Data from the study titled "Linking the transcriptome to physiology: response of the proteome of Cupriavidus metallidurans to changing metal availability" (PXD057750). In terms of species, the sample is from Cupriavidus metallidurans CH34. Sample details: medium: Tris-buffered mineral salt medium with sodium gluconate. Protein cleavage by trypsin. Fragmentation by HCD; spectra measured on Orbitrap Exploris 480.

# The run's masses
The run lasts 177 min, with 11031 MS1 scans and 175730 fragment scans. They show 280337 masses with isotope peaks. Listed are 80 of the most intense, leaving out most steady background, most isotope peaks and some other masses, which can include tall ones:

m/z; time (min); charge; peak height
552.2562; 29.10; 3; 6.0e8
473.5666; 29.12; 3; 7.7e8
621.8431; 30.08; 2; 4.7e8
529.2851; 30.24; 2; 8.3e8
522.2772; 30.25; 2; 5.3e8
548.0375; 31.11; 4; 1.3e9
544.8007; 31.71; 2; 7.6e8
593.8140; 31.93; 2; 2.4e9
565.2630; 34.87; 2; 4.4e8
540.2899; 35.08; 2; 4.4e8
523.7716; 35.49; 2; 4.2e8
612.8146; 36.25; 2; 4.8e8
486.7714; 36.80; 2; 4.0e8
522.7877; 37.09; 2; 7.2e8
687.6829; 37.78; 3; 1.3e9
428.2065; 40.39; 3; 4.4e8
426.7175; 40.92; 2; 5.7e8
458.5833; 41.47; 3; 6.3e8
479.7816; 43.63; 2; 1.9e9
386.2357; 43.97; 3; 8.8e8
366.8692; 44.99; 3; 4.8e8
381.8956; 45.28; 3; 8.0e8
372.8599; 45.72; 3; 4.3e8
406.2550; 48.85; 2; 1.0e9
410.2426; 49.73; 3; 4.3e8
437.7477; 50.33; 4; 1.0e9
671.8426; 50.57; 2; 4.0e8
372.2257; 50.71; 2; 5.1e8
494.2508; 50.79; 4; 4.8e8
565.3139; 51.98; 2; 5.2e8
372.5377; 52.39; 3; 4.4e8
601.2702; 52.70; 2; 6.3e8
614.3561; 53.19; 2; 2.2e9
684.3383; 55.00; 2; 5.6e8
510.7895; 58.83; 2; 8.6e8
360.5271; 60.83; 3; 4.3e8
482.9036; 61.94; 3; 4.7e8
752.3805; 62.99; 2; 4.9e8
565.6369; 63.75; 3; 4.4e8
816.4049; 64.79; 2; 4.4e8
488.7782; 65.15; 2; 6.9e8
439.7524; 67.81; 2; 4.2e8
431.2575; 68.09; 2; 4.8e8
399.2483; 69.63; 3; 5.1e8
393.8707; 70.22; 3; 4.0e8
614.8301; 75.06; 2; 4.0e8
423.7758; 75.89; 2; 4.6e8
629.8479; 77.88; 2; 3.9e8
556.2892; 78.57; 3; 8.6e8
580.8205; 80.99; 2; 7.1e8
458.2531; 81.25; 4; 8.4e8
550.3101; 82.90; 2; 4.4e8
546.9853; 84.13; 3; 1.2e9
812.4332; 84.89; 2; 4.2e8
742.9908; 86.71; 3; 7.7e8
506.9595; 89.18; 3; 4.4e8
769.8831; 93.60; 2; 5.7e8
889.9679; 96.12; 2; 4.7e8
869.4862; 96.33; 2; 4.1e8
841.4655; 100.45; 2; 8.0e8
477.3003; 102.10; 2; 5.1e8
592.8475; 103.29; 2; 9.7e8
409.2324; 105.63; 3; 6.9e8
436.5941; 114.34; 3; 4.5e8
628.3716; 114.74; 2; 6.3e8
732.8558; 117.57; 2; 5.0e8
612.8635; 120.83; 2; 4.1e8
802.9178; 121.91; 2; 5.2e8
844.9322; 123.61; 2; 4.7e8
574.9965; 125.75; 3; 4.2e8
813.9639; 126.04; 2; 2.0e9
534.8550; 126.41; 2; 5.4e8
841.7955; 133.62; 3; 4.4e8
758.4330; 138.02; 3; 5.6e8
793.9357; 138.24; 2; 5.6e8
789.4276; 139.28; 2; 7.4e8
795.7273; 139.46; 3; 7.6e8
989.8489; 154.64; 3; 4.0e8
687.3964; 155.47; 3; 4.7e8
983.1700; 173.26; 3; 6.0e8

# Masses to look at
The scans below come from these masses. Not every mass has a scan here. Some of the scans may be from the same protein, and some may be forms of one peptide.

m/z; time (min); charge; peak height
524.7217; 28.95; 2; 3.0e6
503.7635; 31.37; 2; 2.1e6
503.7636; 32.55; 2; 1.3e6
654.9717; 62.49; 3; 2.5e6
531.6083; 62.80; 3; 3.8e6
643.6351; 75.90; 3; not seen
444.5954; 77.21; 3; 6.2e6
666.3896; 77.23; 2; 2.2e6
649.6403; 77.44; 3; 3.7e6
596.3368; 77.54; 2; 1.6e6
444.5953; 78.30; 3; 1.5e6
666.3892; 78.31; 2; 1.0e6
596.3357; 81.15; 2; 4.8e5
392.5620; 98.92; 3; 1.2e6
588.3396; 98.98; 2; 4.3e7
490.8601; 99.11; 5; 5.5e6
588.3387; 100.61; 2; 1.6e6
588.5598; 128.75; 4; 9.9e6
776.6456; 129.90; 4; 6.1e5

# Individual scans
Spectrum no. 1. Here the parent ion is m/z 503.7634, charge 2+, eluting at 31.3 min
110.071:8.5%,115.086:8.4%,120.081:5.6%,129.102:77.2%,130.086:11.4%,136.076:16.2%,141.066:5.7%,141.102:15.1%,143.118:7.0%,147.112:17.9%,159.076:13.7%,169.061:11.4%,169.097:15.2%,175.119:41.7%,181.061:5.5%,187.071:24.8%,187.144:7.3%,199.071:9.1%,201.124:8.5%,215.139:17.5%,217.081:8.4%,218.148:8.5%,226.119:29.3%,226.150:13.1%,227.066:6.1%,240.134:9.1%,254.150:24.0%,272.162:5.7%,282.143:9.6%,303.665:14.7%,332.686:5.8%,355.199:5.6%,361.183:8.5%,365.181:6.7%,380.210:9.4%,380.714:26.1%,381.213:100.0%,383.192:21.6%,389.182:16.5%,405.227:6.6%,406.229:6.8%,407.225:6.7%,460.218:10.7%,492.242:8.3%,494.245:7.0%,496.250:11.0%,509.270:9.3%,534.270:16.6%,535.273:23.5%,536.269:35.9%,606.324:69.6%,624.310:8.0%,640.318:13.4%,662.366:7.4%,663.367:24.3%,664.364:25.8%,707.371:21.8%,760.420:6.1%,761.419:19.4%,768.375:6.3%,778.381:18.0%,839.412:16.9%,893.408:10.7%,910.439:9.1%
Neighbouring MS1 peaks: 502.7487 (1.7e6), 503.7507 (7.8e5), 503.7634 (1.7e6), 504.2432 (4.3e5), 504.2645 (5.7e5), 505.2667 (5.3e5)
Fragment assignments:
147.112 y1 +K
218.148 y2 +A
381.213 y3 +Y
509.270 y4 +Q
606.324 y5 +P
303.665 y5²⁺
707.371 y6 +T
187.071 b2 +EG
129.102 y1-H2O
130.086 y1-NH3
201.124 y2-NH3
492.242 y4-NH3
169.061 b2-H2O
282.143 b3-H2O
383.192 b4-H2O
159.076 a2
272.162 a3
389.182 PQY internal
460.218 PQYA internal
136.076 immonium Y
Candidate: EGITPQYAK - 0.99
Protein: Fused malic enzyme oxidoreductase phosphotransacetylase (maeB1, Q1LIV8)

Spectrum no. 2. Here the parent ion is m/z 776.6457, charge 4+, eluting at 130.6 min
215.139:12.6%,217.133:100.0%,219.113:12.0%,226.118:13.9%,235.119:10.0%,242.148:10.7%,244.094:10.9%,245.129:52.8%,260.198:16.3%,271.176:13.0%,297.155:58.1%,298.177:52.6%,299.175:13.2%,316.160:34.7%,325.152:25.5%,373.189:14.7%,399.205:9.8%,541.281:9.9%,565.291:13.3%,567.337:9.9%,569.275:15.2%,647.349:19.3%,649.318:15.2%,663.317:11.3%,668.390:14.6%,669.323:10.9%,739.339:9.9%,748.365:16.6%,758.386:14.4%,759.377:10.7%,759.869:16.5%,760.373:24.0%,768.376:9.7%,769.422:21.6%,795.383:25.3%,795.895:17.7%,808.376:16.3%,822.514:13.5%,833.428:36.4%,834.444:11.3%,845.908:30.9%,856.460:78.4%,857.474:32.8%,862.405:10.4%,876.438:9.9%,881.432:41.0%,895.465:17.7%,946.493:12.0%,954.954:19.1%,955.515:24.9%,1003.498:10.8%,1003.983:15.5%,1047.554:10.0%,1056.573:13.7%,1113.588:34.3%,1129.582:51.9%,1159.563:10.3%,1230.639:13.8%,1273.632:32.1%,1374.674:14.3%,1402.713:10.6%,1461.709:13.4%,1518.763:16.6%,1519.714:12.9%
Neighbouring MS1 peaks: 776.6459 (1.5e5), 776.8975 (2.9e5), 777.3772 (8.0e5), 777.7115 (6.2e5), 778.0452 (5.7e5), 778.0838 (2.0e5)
Fragment assignments:
567.337 y5
668.390 y6 +T
769.422 y7 +T
856.460 y8 +S
955.515 y9 +V
1056.573 y10 +T
1113.588 y11 +G
1273.632 y12 +C[Carbamidomethyl]
759.377 y14²⁺ +MI
768.376 y22³⁺
271.176 y2-NH3
298.177 b3-H2O
1159.563 b23-NH3²⁺
242.148 IGA internal
244.094 ADG internal
373.189 IGAM internal
Candidate: TTLIGAMLVEKGEADGMIC[Carbamidomethyl]GTVSTTAAHLR - 0.90
Protein: Fused malic enzyme oxidoreductase phosphotransacetylase (maeB1, Q1LIV8)

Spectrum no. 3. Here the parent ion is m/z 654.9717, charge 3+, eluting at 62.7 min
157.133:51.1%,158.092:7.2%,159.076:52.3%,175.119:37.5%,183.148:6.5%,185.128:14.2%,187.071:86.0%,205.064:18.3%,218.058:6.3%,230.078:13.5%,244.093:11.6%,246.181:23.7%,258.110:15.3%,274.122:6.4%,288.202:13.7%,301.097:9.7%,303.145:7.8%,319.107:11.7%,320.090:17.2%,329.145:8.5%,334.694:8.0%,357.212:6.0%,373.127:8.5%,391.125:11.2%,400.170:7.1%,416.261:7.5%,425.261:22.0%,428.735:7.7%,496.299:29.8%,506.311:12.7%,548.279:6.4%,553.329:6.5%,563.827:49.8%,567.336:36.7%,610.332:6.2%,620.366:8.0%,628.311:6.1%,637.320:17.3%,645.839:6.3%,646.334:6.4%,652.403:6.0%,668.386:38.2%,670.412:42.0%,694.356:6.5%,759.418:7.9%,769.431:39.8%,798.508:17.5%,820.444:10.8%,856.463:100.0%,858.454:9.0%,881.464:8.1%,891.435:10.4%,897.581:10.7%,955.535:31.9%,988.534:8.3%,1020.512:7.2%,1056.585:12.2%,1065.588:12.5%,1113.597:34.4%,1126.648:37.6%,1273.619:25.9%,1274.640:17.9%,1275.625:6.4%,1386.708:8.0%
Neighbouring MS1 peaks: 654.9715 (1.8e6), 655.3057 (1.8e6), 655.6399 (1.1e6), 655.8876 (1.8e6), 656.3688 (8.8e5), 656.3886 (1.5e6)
Compared with scan 2, this peptide measures about 1140.66 Da lighter. The peaks in common include that scan's y5, y6, y7, y8, y9, y10, y11 and y12.
Fragment assignments:
175.119 y1 +R
288.202 y2 +L
425.261 y3 +H
496.299 y4 +A
567.336 y5 +A
668.386 y6 +T
334.694 y6²⁺
769.431 y7 +T
856.463 y8 +S
428.735 y8²⁺
955.535 y9 +V
1056.585 y10 +T
1113.597 y11 +G
1273.619 y12 +C[Carbamidomethyl]
637.320 y12²⁺
1386.708 y13 +I
187.071 b2 +GE
258.110 b3 +A
158.092 y1-NH3
628.311 y12-H2O²⁺
159.076 a2
205.064 GM[Oxidation] internal
218.058 C[Carbamidomethyl]G internal
244.093 ADG internal
274.122 IC[Carbamidomethyl] internal
301.097 C[Carbamidomethyl]GT-H2O internal
319.107 C[Carbamidomethyl]GT internal
320.090 DGM[Oxidation] internal
391.125 ADGM[Oxidation] internal
Candidate: GEADGM[Oxidation]IC[Carbamidomethyl]GTVSTTAAHLR - 0.99
Protein: Fused malic enzyme oxidoreductase phosphotransacetylase (maeB1, Q1LIV8)

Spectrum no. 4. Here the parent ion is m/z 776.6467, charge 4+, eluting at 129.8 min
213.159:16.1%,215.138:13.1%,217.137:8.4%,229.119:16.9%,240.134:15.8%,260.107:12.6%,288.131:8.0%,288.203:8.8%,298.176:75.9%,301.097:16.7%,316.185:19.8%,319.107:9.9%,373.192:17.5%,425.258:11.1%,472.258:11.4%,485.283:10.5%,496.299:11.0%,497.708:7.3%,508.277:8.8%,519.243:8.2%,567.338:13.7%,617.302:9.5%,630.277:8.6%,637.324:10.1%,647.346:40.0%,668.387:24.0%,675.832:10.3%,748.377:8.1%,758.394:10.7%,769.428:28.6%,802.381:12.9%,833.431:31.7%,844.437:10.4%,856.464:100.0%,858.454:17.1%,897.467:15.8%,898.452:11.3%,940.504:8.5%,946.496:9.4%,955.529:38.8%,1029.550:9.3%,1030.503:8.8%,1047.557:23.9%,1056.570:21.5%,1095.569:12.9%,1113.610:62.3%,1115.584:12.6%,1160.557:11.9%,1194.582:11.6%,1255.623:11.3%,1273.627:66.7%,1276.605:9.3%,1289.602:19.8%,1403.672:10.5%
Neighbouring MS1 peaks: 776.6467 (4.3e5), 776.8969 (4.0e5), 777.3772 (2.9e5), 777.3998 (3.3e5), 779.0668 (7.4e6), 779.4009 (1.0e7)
The same precursor as scan 2. Recurring here: that scan's y5, y6, y7, y8, y9, y10, y11 and y12.
Fragment assignments:
288.203 y2 +LR
425.258 y3 +H
496.299 y4 +A
567.338 y5 +A
668.387 y6 +T
769.428 y7 +T
856.464 y8 +S
955.529 y9 +V
1056.570 y10 +T
1113.610 y11 +G
1273.627 y12 +C[Carbamidomethyl]
637.324 y12²⁺
316.185 b3 +TTL
1029.550 b10
1095.569 y11-H2O
1255.623 y12-H2O
298.176 b3-H2O
213.159 LV internal
215.138 TL internal
229.119 VE internal
260.107 GAM internal
301.097 C[Carbamidomethyl]GT-H2O internal
319.107 C[Carbamidomethyl]GT internal
373.192 IGAM internal
Candidate: TTLIGAMLVEKGEADGMIC[Carbamidomethyl]GTVSTTAAHLR - 0.90
Protein: Fused malic enzyme oxidoreductase phosphotransacetylase (maeB1, Q1LIV8)

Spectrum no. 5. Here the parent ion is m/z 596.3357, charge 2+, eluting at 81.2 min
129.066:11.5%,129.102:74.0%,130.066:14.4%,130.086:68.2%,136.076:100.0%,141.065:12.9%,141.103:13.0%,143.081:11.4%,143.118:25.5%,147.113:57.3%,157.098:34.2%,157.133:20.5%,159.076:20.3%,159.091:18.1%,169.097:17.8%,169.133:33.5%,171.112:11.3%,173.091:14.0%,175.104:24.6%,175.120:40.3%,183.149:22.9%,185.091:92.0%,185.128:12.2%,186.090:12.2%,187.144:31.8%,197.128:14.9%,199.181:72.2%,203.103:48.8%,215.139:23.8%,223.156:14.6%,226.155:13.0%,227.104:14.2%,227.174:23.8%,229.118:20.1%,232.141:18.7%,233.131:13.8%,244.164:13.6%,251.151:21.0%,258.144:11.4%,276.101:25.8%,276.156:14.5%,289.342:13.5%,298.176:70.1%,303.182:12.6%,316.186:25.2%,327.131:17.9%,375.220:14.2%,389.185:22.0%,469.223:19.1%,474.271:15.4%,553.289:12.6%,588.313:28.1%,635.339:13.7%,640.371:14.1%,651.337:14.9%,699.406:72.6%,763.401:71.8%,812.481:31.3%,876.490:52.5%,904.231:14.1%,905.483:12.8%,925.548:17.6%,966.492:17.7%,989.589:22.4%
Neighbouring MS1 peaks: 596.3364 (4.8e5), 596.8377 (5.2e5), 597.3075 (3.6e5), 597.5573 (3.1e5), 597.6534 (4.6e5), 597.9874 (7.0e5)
Fragment assignments:
147.113 y1 +K
276.156 y2 +E
375.220 y3 +V
635.339 y5 +M[Oxidation]L
763.401 y7 +GA
876.490 y8 +I
203.103 b2 +TT
316.186 b3 +L
129.102 y1-H2O
130.086 y1-NH3
258.144 y2-H2O
699.406 y7-CH4SO
185.091 b2-H2O
298.176 b3-H2O
175.104 a2
276.101 GAM[Oxidation] internal
389.185 IGAM[Oxidation] internal
Candidate: TTLIGAM[Oxidation]LVEK - 0.99
Protein: Fused malic enzyme oxidoreductase phosphotransacetylase (maeB1, Q1LIV8)

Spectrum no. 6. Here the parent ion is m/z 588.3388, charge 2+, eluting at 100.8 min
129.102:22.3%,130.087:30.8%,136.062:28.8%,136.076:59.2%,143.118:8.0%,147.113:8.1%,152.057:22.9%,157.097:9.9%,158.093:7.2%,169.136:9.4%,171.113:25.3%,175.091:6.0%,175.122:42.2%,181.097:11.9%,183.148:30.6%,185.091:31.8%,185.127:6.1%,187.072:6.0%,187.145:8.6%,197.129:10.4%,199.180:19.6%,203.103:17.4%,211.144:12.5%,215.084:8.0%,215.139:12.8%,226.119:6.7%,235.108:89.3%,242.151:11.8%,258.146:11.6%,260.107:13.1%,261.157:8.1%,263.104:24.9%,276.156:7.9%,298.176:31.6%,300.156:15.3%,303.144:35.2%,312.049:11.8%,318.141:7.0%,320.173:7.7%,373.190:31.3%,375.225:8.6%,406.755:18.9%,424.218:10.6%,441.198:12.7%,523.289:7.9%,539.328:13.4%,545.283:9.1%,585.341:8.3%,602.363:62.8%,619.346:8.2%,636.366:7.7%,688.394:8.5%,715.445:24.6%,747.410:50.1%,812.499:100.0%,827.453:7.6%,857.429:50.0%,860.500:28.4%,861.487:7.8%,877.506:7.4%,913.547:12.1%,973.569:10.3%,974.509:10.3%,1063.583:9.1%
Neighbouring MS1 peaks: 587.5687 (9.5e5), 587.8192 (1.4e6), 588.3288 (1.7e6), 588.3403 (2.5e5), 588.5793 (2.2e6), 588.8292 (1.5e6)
Against scan 5, the neutral mass is about 15.99 Da lighter. Shared peaks include that scan's b2, y1, y2 and y3. Moved by the same mass: scan 5's y5 to 619.346, y7 to 747.410, y8 to 860.500.
Fragment assignments:
147.113 y1 +K
276.156 y2 +E
375.225 y3 +V
619.346 y5 +ML
747.410 y7 +GA
860.500 y8 +I
973.569 y9 +L
203.103 b2 +TT
129.102 y1-H2O
130.087 y1-NH3
258.146 y2-H2O
185.091 b2-H2O
298.176 b3-H2O
539.328 b6-H2O
242.151 IGA internal
260.107 GAM internal
373.190 IGAM internal
Candidate: TTLIGAMLVEK - 0.99
Protein: Fused malic enzyme oxidoreductase phosphotransacetylase (maeB1, Q1LIV8)
Probable second peptide in the scan: DFTPISQLVR (2+), giving b2 263.104, y5 602.363, y6 715.445, y7 812.499, y8 913.547

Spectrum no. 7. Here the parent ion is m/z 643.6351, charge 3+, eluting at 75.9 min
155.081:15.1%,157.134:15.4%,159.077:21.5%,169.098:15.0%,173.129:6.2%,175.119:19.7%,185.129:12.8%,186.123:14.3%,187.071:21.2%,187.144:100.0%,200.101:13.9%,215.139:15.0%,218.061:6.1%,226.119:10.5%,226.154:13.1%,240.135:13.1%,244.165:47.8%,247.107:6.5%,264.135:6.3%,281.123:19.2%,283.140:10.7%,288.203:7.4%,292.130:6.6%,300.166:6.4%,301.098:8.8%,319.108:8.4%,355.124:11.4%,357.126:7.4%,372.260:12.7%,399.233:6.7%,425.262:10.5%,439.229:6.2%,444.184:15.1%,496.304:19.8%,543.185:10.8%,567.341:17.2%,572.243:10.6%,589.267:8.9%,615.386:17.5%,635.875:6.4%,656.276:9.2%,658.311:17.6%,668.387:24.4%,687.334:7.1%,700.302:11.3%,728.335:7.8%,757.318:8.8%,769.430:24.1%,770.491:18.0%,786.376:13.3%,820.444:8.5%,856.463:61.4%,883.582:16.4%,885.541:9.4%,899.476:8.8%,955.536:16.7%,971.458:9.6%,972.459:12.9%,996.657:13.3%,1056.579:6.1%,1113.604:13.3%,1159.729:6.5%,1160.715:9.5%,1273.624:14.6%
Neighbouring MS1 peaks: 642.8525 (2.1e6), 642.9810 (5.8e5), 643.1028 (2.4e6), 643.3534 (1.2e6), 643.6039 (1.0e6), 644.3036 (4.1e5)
Compared with scan 3, this peptide measures about 34.01 Da lighter. Shared peaks include scan 3's y5, y6, y7, y8, y9, y10, y11 and y12.
Fragment assignments:
175.119 y1 +R
288.203 y2 +L
425.262 y3 +H
496.304 y4 +A
567.341 y5 +A
668.387 y6 +T
769.430 y7 +T
856.463 y8 +S
955.536 y9 +V
1056.579 y10 +T
1113.604 y11 +G
1273.624 y12 +C[Carbamidomethyl]
187.071 b2 +GE
355.124 b4 +AD[Dehydrated]
543.185 b6 +GM
656.276 b7 +I
159.077 a2
301.098 C[Carbamidomethyl]GT-H2O internal
319.108 C[Carbamidomethyl]GT internal
357.126 AD[Dehydrated]GM internal
Candidate: GEAD[Dehydrated]GMIC[Carbamidomethyl]GTVSTTAAHLR - 0.85
Protein: Fused malic enzyme oxidoreductase phosphotransacetylase (maeB1, Q1LIV8)

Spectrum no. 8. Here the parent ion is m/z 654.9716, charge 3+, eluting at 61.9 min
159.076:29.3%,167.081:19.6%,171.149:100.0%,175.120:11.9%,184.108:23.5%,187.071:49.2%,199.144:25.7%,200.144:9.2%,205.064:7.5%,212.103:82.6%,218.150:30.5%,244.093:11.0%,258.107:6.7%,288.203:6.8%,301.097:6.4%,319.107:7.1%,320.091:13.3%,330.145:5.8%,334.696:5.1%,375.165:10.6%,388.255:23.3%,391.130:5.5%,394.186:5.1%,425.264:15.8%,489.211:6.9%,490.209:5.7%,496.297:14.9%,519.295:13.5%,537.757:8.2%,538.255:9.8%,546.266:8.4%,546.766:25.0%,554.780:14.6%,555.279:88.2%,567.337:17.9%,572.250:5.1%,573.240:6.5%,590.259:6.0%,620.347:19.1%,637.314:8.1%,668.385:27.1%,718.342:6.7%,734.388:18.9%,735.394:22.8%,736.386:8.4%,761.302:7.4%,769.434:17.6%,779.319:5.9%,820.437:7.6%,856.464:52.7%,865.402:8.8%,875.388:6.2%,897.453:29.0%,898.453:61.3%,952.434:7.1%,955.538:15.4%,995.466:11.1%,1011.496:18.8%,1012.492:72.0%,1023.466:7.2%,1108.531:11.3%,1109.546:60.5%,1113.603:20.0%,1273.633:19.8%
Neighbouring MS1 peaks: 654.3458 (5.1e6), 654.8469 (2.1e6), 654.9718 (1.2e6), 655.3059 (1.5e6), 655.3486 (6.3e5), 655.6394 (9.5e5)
Same precursor as scan 3. The peaks in common include scan 3's y6, y6²⁺, y7, y8, y9, y11, y12 and y12²⁺.
Fragment assignments:
175.120 y1 +R
288.203 y2 +L
425.264 y3 +H
496.297 y4 +A
567.337 y5 +A
668.385 y6 +T
334.696 y6²⁺
769.434 y7 +T
856.464 y8 +S
955.538 y9 +V
1113.603 y11 +GT
1273.633 y12 +C[Carbamidomethyl]
637.314 y12²⁺
187.071 b2 +GE
258.107 b3 +A
159.076 a2
244.093 ADG internal
301.097 C[Carbamidomethyl]GT-H2O internal
319.107 C[Carbamidomethyl]GT internal
320.091 DGM[Oxidation] internal
391.130 ADGM[Oxidation] internal
Candidate: GEADGM[Oxidation]IC[Carbamidomethyl]GTVSTTAAHLR - 0.99
Protein: Fused malic enzyme oxidoreductase phosphotransacetylase (maeB1, Q1LIV8)
Probable second peptide in the scan: VVPNYNTMGLAK (2+), giving b2 199.144, y2 218.150, y4 388.255, y5 519.295, y6 620.347, y7 734.388, y8 897.453, y9 1011.496

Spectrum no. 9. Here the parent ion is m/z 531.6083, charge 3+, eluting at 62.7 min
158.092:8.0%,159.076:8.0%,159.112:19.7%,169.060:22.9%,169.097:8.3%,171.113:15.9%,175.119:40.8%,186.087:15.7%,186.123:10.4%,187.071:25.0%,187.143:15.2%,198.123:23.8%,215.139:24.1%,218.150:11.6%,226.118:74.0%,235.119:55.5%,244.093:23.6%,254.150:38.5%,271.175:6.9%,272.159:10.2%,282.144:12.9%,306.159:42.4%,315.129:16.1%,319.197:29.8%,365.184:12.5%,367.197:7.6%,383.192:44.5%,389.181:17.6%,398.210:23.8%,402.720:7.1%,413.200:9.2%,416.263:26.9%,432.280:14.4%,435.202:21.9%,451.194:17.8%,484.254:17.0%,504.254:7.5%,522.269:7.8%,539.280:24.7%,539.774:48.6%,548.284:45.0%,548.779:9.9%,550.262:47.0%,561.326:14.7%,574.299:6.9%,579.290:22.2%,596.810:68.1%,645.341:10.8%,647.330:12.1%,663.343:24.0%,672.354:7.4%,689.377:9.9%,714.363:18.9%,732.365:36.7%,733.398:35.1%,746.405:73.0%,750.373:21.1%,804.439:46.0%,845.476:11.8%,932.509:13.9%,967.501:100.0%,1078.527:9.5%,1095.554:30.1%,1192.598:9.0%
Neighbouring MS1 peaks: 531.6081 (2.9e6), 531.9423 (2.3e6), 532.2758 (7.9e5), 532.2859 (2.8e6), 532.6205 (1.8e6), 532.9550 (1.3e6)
Against scan 1, the neutral mass is about 586.29 Da heavier. The peaks in common include that scan's b2. Moved by the same mass: that scan's y1 to 733.398 (y5 here), y2 to 804.439 (y6 here), y3 to 967.501 (y7 here), y4 to 1095.554 (y8 here), y5 to 1192.598 (y9 here).
Fragment assignments:
175.119 y1 +R
306.159 y2 +M
435.202 y3 +E
548.284 y4 +L
733.398 y5 +K[Carbamidomethyl]
804.439 y6 +A
402.720 y6²⁺
967.501 y7 +Y
484.254 y7²⁺
1095.554 y8 +Q
1192.598 y9 +P
596.810 y9²⁺
647.330 y10²⁺ +T
187.071 b2 +EG
158.092 y1-NH3
1078.527 y8-NH3
539.280 y8-H2O²⁺
539.774 y8-NH3²⁺
169.060 b2-H2O
282.144 b3-H2O
383.192 b4-H2O
159.076 a2
272.159 a3
171.113 GI internal
187.143 IT-CO internal
198.123 PQ-CO internal
215.139 IT internal
226.118 PQ internal
389.181 PQY internal
Candidate: EGITPQYAK[Carbamidomethyl]LEMR - 0.75
Protein: Fused malic enzyme oxidoreductase phosphotransacetylase (maeB1, Q1LIV8), if the peptide is right

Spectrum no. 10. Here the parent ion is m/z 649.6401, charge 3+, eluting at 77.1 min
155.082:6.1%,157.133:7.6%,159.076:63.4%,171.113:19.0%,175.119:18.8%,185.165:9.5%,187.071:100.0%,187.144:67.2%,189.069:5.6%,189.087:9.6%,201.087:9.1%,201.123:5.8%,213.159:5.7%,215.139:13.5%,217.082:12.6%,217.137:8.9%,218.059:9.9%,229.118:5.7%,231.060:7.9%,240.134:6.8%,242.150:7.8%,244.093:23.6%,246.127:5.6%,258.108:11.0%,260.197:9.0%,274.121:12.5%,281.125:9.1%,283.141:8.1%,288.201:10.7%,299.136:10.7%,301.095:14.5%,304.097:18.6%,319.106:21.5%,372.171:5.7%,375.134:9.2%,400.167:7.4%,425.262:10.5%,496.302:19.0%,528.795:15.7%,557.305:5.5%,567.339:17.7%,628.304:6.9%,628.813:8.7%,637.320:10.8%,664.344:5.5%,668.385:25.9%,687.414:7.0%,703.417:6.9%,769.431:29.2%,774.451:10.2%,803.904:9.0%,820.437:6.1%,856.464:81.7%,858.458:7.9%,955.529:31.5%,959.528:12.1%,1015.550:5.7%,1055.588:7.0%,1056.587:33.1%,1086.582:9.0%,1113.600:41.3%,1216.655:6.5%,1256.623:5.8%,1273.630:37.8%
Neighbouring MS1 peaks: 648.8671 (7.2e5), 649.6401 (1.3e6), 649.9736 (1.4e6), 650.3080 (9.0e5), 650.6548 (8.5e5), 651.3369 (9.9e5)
Against scan 8, this peptide measures about 15.99 Da lighter. Recurring here: scan 8's y5, y6, y7, y8, y9, y11, y12 and y12²⁺.
Fragment assignments:
175.119 y1 +R
288.201 y2 +L
425.262 y3 +H
496.302 y4 +A
567.339 y5 +A
668.385 y6 +T
769.431 y7 +T
856.464 y8 +S
955.529 y9 +V
1056.587 y10 +T
528.795 y10²⁺
1113.600 y11 +G
557.305 y11²⁺
1273.630 y12 +C[Carbamidomethyl]
637.320 y12²⁺
187.071 b2 +GE
258.108 b3 +A
159.076 a2
189.069 GM internal
189.087 ST internal
201.087 EA internal
201.123 TV internal
218.059 C[Carbamidomethyl]G internal
244.093 ADG internal
246.127 IC[Carbamidomethyl]-CO internal
274.121 IC[Carbamidomethyl] internal
301.095 C[Carbamidomethyl]GT-H2O internal
304.097 DGM internal
319.106 C[Carbamidomethyl]GT internal
375.134 ADGM internal
Candidate: GEADGMIC[Carbamidomethyl]GTVSTTAAHLR - 0.99
Protein: Fused malic enzyme oxidoreductase phosphotransacetylase (maeB1, Q1LIV8)

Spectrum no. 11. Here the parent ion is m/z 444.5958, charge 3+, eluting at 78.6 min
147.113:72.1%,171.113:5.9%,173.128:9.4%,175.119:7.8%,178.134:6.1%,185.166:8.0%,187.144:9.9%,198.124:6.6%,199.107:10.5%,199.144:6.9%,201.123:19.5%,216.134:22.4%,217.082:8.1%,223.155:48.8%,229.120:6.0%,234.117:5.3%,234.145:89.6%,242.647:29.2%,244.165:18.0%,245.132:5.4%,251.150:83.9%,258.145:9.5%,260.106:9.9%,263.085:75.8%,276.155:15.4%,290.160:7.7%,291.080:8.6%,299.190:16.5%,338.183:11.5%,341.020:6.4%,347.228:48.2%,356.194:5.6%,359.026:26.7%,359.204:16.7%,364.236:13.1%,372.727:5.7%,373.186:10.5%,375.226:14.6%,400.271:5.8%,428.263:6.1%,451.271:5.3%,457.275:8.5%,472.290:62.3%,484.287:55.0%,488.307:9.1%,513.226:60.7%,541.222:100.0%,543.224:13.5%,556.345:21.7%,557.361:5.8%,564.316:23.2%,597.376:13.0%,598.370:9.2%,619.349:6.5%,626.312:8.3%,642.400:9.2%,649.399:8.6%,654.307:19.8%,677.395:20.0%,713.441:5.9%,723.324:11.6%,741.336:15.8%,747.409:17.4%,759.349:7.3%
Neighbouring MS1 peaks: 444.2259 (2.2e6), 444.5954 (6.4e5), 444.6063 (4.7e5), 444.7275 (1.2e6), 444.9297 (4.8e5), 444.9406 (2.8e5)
Against scan 6, this peptide measures about 156.10 Da heavier. The peaks in common include scan 6's y1, y2, y3, y5 and y7. Shifted by that mass: scan 6's b2 to 359.204 (b3 here).
Fragment assignments:
147.113 y1 +K
276.155 y2 +E
375.226 y3 +V
488.307 y4 +L
619.349 y5 +M
747.409 y7 +GA
359.204 b3 +RTT
472.290 b4 +L
642.400 b6 +IG
713.441 b7 +A
258.145 y2-H2O
Candidate: RTTLIGAMLVEK - 0.99
Protein: Fused malic enzyme oxidoreductase phosphotransacetylase (maeB1, Q1LIV8)

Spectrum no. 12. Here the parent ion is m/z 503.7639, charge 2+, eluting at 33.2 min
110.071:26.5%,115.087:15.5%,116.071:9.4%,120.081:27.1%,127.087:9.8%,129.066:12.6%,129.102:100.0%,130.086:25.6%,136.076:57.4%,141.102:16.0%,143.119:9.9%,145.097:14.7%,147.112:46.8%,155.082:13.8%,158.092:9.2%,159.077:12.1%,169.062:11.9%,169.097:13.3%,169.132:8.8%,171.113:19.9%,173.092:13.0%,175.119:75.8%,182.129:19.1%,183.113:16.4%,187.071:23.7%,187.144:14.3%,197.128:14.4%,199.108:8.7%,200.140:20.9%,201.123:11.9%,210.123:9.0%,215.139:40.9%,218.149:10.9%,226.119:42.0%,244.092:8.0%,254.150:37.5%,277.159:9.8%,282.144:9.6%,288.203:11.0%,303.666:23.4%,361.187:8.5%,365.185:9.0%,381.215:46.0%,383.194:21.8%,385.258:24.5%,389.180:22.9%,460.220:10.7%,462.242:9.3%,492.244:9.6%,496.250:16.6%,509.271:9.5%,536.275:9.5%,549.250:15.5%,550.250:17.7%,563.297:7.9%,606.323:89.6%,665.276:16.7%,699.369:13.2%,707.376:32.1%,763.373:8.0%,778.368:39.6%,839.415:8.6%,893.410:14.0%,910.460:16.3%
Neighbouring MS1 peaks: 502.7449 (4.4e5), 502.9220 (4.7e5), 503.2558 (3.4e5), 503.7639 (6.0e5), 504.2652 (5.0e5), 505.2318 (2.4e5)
Same precursor as scan 1, but 2 min later. The peaks in common include that scan's b2, y1, y2, y3, y4, y5, y5²⁺ and y6.
Fragment assignments:
147.112 y1 +K
218.149 y2 +A
381.215 y3 +Y
509.271 y4 +Q
606.323 y5 +P
303.666 y5²⁺
707.376 y6 +T
187.071 b2 +EG
129.102 y1-H2O
130.086 y1-NH3
200.140 y2-H2O
201.123 y2-NH3
492.244 y4-NH3
169.062 b2-H2O
282.144 b3-H2O
383.194 b4-H2O
159.077 a2
389.180 PQY internal
460.220 PQYA internal
136.076 immonium Y
Candidate: EGITPQYAK - 0.99
Protein: Fused malic enzyme oxidoreductase phosphotransacetylase (maeB1, Q1LIV8)

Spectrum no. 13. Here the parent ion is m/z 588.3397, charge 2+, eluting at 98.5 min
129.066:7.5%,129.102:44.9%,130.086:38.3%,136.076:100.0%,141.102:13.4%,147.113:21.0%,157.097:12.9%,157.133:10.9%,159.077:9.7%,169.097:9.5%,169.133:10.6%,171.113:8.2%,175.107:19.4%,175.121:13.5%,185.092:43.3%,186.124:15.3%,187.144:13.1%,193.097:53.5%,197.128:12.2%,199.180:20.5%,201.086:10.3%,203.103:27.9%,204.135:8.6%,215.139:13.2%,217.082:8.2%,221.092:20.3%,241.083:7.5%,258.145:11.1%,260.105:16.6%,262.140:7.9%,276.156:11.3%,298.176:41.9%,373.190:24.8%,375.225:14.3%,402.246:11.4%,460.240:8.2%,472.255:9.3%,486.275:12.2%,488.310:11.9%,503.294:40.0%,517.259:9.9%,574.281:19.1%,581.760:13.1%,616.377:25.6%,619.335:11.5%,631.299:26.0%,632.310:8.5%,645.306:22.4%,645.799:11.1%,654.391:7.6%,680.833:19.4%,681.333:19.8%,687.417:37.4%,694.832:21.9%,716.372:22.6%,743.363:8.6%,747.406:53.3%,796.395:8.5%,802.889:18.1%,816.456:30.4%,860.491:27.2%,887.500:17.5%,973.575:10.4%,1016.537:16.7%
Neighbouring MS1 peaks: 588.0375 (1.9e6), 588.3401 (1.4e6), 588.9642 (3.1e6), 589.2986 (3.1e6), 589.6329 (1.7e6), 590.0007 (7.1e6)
Same precursor as scan 6, but 2 min earlier. The peaks in common include scan 6's b2, y1, y2, y3, y7, y8 and y9.
Fragment assignments:
147.113 y1 +K
276.156 y2 +E
375.225 y3 +V
488.310 y4 +L
747.406 y7 +GAM
860.491 y8 +I
973.575 y9 +L
203.103 b2 +TT
129.102 y1-H2O
130.086 y1-NH3
258.145 y2-H2O
185.092 b2-H2O
298.176 b3-H2O
175.107 a2
260.105 GAM internal
373.190 IGAM internal
Candidate: TTLIGAMLVEK - 0.99
Protein: Fused malic enzyme oxidoreductase phosphotransacetylase (maeB1, Q1LIV8)

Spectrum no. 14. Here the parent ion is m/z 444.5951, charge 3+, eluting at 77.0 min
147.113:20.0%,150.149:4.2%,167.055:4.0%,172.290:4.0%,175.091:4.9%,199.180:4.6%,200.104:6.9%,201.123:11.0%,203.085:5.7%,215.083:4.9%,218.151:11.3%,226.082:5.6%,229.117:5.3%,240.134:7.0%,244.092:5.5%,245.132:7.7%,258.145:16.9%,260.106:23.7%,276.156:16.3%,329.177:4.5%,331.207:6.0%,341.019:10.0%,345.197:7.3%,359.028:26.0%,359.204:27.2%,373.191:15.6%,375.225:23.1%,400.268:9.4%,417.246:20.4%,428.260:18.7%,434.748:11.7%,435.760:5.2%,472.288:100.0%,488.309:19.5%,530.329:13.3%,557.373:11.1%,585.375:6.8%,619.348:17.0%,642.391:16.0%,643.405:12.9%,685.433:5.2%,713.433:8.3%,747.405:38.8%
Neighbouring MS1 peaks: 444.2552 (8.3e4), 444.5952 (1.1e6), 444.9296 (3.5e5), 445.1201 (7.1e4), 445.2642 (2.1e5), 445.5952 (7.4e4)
Same precursor as scan 11, but 2 min earlier. Shared peaks include scan 11's b6, b7, y1, y2, y3, y4, y5 and y7.
Fragment assignments:
147.113 y1 +K
276.156 y2 +E
375.225 y3 +V
488.309 y4 +L
619.348 y5 +M
747.405 y7 +GA
359.204 b3 +RTT
472.288 b4 +L
585.375 b5 +I
642.391 b6 +G
713.433 b7 +A
258.145 y2-H2O
331.207 a3
557.373 a5
685.433 a7
175.091 AM-CO internal
201.123 VE-CO internal
203.085 AM internal
229.117 VE internal
245.132 ML internal
260.106 GAM internal
373.191 IGAM internal
Candidate: RTTLIGAMLVEK - 0.99
Protein: Fused malic enzyme oxidoreductase phosphotransacetylase (maeB1, Q1LIV8)

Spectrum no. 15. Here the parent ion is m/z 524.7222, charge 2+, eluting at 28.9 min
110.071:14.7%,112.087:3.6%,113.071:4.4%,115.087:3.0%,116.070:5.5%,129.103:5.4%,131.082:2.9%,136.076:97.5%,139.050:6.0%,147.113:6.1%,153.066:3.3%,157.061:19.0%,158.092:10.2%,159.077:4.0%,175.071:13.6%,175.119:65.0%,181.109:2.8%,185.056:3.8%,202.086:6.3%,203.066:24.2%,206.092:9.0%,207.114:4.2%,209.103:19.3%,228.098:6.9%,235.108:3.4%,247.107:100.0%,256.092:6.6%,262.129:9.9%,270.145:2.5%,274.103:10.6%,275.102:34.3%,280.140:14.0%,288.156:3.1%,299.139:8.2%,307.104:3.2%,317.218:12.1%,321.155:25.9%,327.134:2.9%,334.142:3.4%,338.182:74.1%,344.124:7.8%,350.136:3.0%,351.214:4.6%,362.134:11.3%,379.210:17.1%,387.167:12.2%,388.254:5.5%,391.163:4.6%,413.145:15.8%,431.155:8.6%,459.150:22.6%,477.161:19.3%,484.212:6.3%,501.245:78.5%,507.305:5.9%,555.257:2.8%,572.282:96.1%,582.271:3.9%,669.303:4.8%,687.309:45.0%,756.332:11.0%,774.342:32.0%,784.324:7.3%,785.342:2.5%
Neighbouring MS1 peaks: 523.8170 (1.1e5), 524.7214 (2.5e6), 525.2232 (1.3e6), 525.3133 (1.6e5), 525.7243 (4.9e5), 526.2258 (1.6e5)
Fragment assignments:
175.119 y1 +R
338.182 y2 +Y
501.245 y3 +Y
572.282 y4 +A
687.309 y5 +D
774.342 y6 +S
275.102 b2 +[Glu->pyro-Glu]-EY
362.134 b3 +S
477.161 b4 +D
158.092 y1-NH3
321.155 y2-NH3
555.257 y4-NH3
669.303 y5-H2O
756.332 y6-H2O
344.124 b3-H2O
459.150 b4-H2O
247.107 a2
334.142 a3
175.071 SD-CO internal
185.056 SD-H2O internal
203.066 SD internal
207.114 AY-CO internal
235.108 AY internal
256.092 SDA-H2O internal
274.103 SDA internal
299.139 YY-CO internal
327.134 YY internal
350.136 DAY internal
112.087 immonium R-NH3
136.076 immonium Y
Candidate: [Glu->pyro-Glu]-EYSDAYYR - 0.75
Protein: Fused malic enzyme oxidoreductase phosphotransacetylase (maeB1, Q1LIV8), if the peptide is right

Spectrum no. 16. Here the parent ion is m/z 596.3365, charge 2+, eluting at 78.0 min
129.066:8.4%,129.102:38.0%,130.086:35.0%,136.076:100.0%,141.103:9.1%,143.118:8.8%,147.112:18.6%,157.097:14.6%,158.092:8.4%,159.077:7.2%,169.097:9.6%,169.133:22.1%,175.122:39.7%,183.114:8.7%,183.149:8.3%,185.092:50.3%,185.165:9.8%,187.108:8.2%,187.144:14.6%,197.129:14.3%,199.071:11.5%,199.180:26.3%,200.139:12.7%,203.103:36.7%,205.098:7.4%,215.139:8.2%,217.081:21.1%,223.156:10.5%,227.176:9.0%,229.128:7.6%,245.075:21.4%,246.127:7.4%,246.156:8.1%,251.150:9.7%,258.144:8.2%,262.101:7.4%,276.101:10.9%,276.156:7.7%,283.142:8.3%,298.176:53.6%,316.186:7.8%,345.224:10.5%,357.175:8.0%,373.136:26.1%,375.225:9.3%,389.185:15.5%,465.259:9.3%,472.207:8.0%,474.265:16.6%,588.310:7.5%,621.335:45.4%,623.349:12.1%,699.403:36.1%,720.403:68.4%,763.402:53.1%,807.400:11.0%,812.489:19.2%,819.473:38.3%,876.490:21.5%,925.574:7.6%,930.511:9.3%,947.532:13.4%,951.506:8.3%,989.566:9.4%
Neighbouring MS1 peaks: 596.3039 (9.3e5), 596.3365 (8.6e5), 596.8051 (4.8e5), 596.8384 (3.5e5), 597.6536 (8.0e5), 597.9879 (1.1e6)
The same precursor as scan 5, but 3 min earlier. Shared peaks include that scan's b2, b3, y1, y2, y3, y7 and y8.
Fragment assignments:
147.112 y1 +K
276.156 y2 +E
375.225 y3 +V
763.402 y7
876.490 y8 +I
989.566 y9 +L
203.103 b2 +TT
316.186 b3 +L
129.102 y1-H2O
130.086 y1-NH3
258.144 y2-H2O
699.403 y7-CH4SO
812.489 y8-CH4SO
925.574 y9-CH4SO
185.092 b2-H2O
298.176 b3-H2O
276.101 GAM[Oxidation] internal
389.185 IGAM[Oxidation] internal
Candidate: TTLIGAM[Oxidation]LVEK - 0.99
Protein: Fused malic enzyme oxidoreductase phosphotransacetylase (maeB1, Q1LIV8)

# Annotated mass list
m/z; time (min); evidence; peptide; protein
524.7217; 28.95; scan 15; [Glu->pyro-Glu]-EYSDAYYR (uncertain); maeB1, if the peptide is right
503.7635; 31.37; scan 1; EGITPQYAK; maeB1
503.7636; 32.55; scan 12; EGITPQYAK; maeB1
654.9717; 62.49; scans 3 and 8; GEADGM[Oxidation]IC[Carbamidomethyl]GTVSTTAAHLR; maeB1
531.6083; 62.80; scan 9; EGITPQYAK[Carbamidomethyl]LEMR (uncertain); maeB1, if the peptide is right
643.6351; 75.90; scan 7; GEAD[Dehydrated]GMIC[Carbamidomethyl]GTVSTTAAHLR; maeB1
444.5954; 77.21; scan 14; RTTLIGAMLVEK; maeB1
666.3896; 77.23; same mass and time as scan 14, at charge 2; RTTLIGAMLVEK; maeB1
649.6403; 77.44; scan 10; GEADGMIC[Carbamidomethyl]GTVSTTAAHLR; maeB1
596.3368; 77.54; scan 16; TTLIGAM[Oxidation]LVEK; maeB1
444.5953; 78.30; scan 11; RTTLIGAMLVEK; maeB1
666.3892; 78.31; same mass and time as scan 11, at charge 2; RTTLIGAMLVEK; maeB1
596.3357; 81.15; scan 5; TTLIGAM[Oxidation]LVEK; maeB1
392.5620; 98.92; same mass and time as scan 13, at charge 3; TTLIGAMLVEK; maeB1
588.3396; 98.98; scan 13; TTLIGAMLVEK; maeB1
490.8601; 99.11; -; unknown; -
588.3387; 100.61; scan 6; TTLIGAMLVEK; maeB1
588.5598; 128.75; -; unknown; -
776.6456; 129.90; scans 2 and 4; TTLIGAMLVEKGEADGMIC[Carbamidomethyl]GTVSTTAAHLR; maeB1

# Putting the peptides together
- Scans 1, 2, 3, 4, 5, 6, 7, 8, 10, 11, 12, 13, 14 and 16: 5 peptides of Fused malic enzyme oxidoreductase phosphotransacetylase (maeB1, Q1LIV8). These scans cover residues 626-634 and 640-670 of its 861 residues. Scans 9 and 15 may belong here too.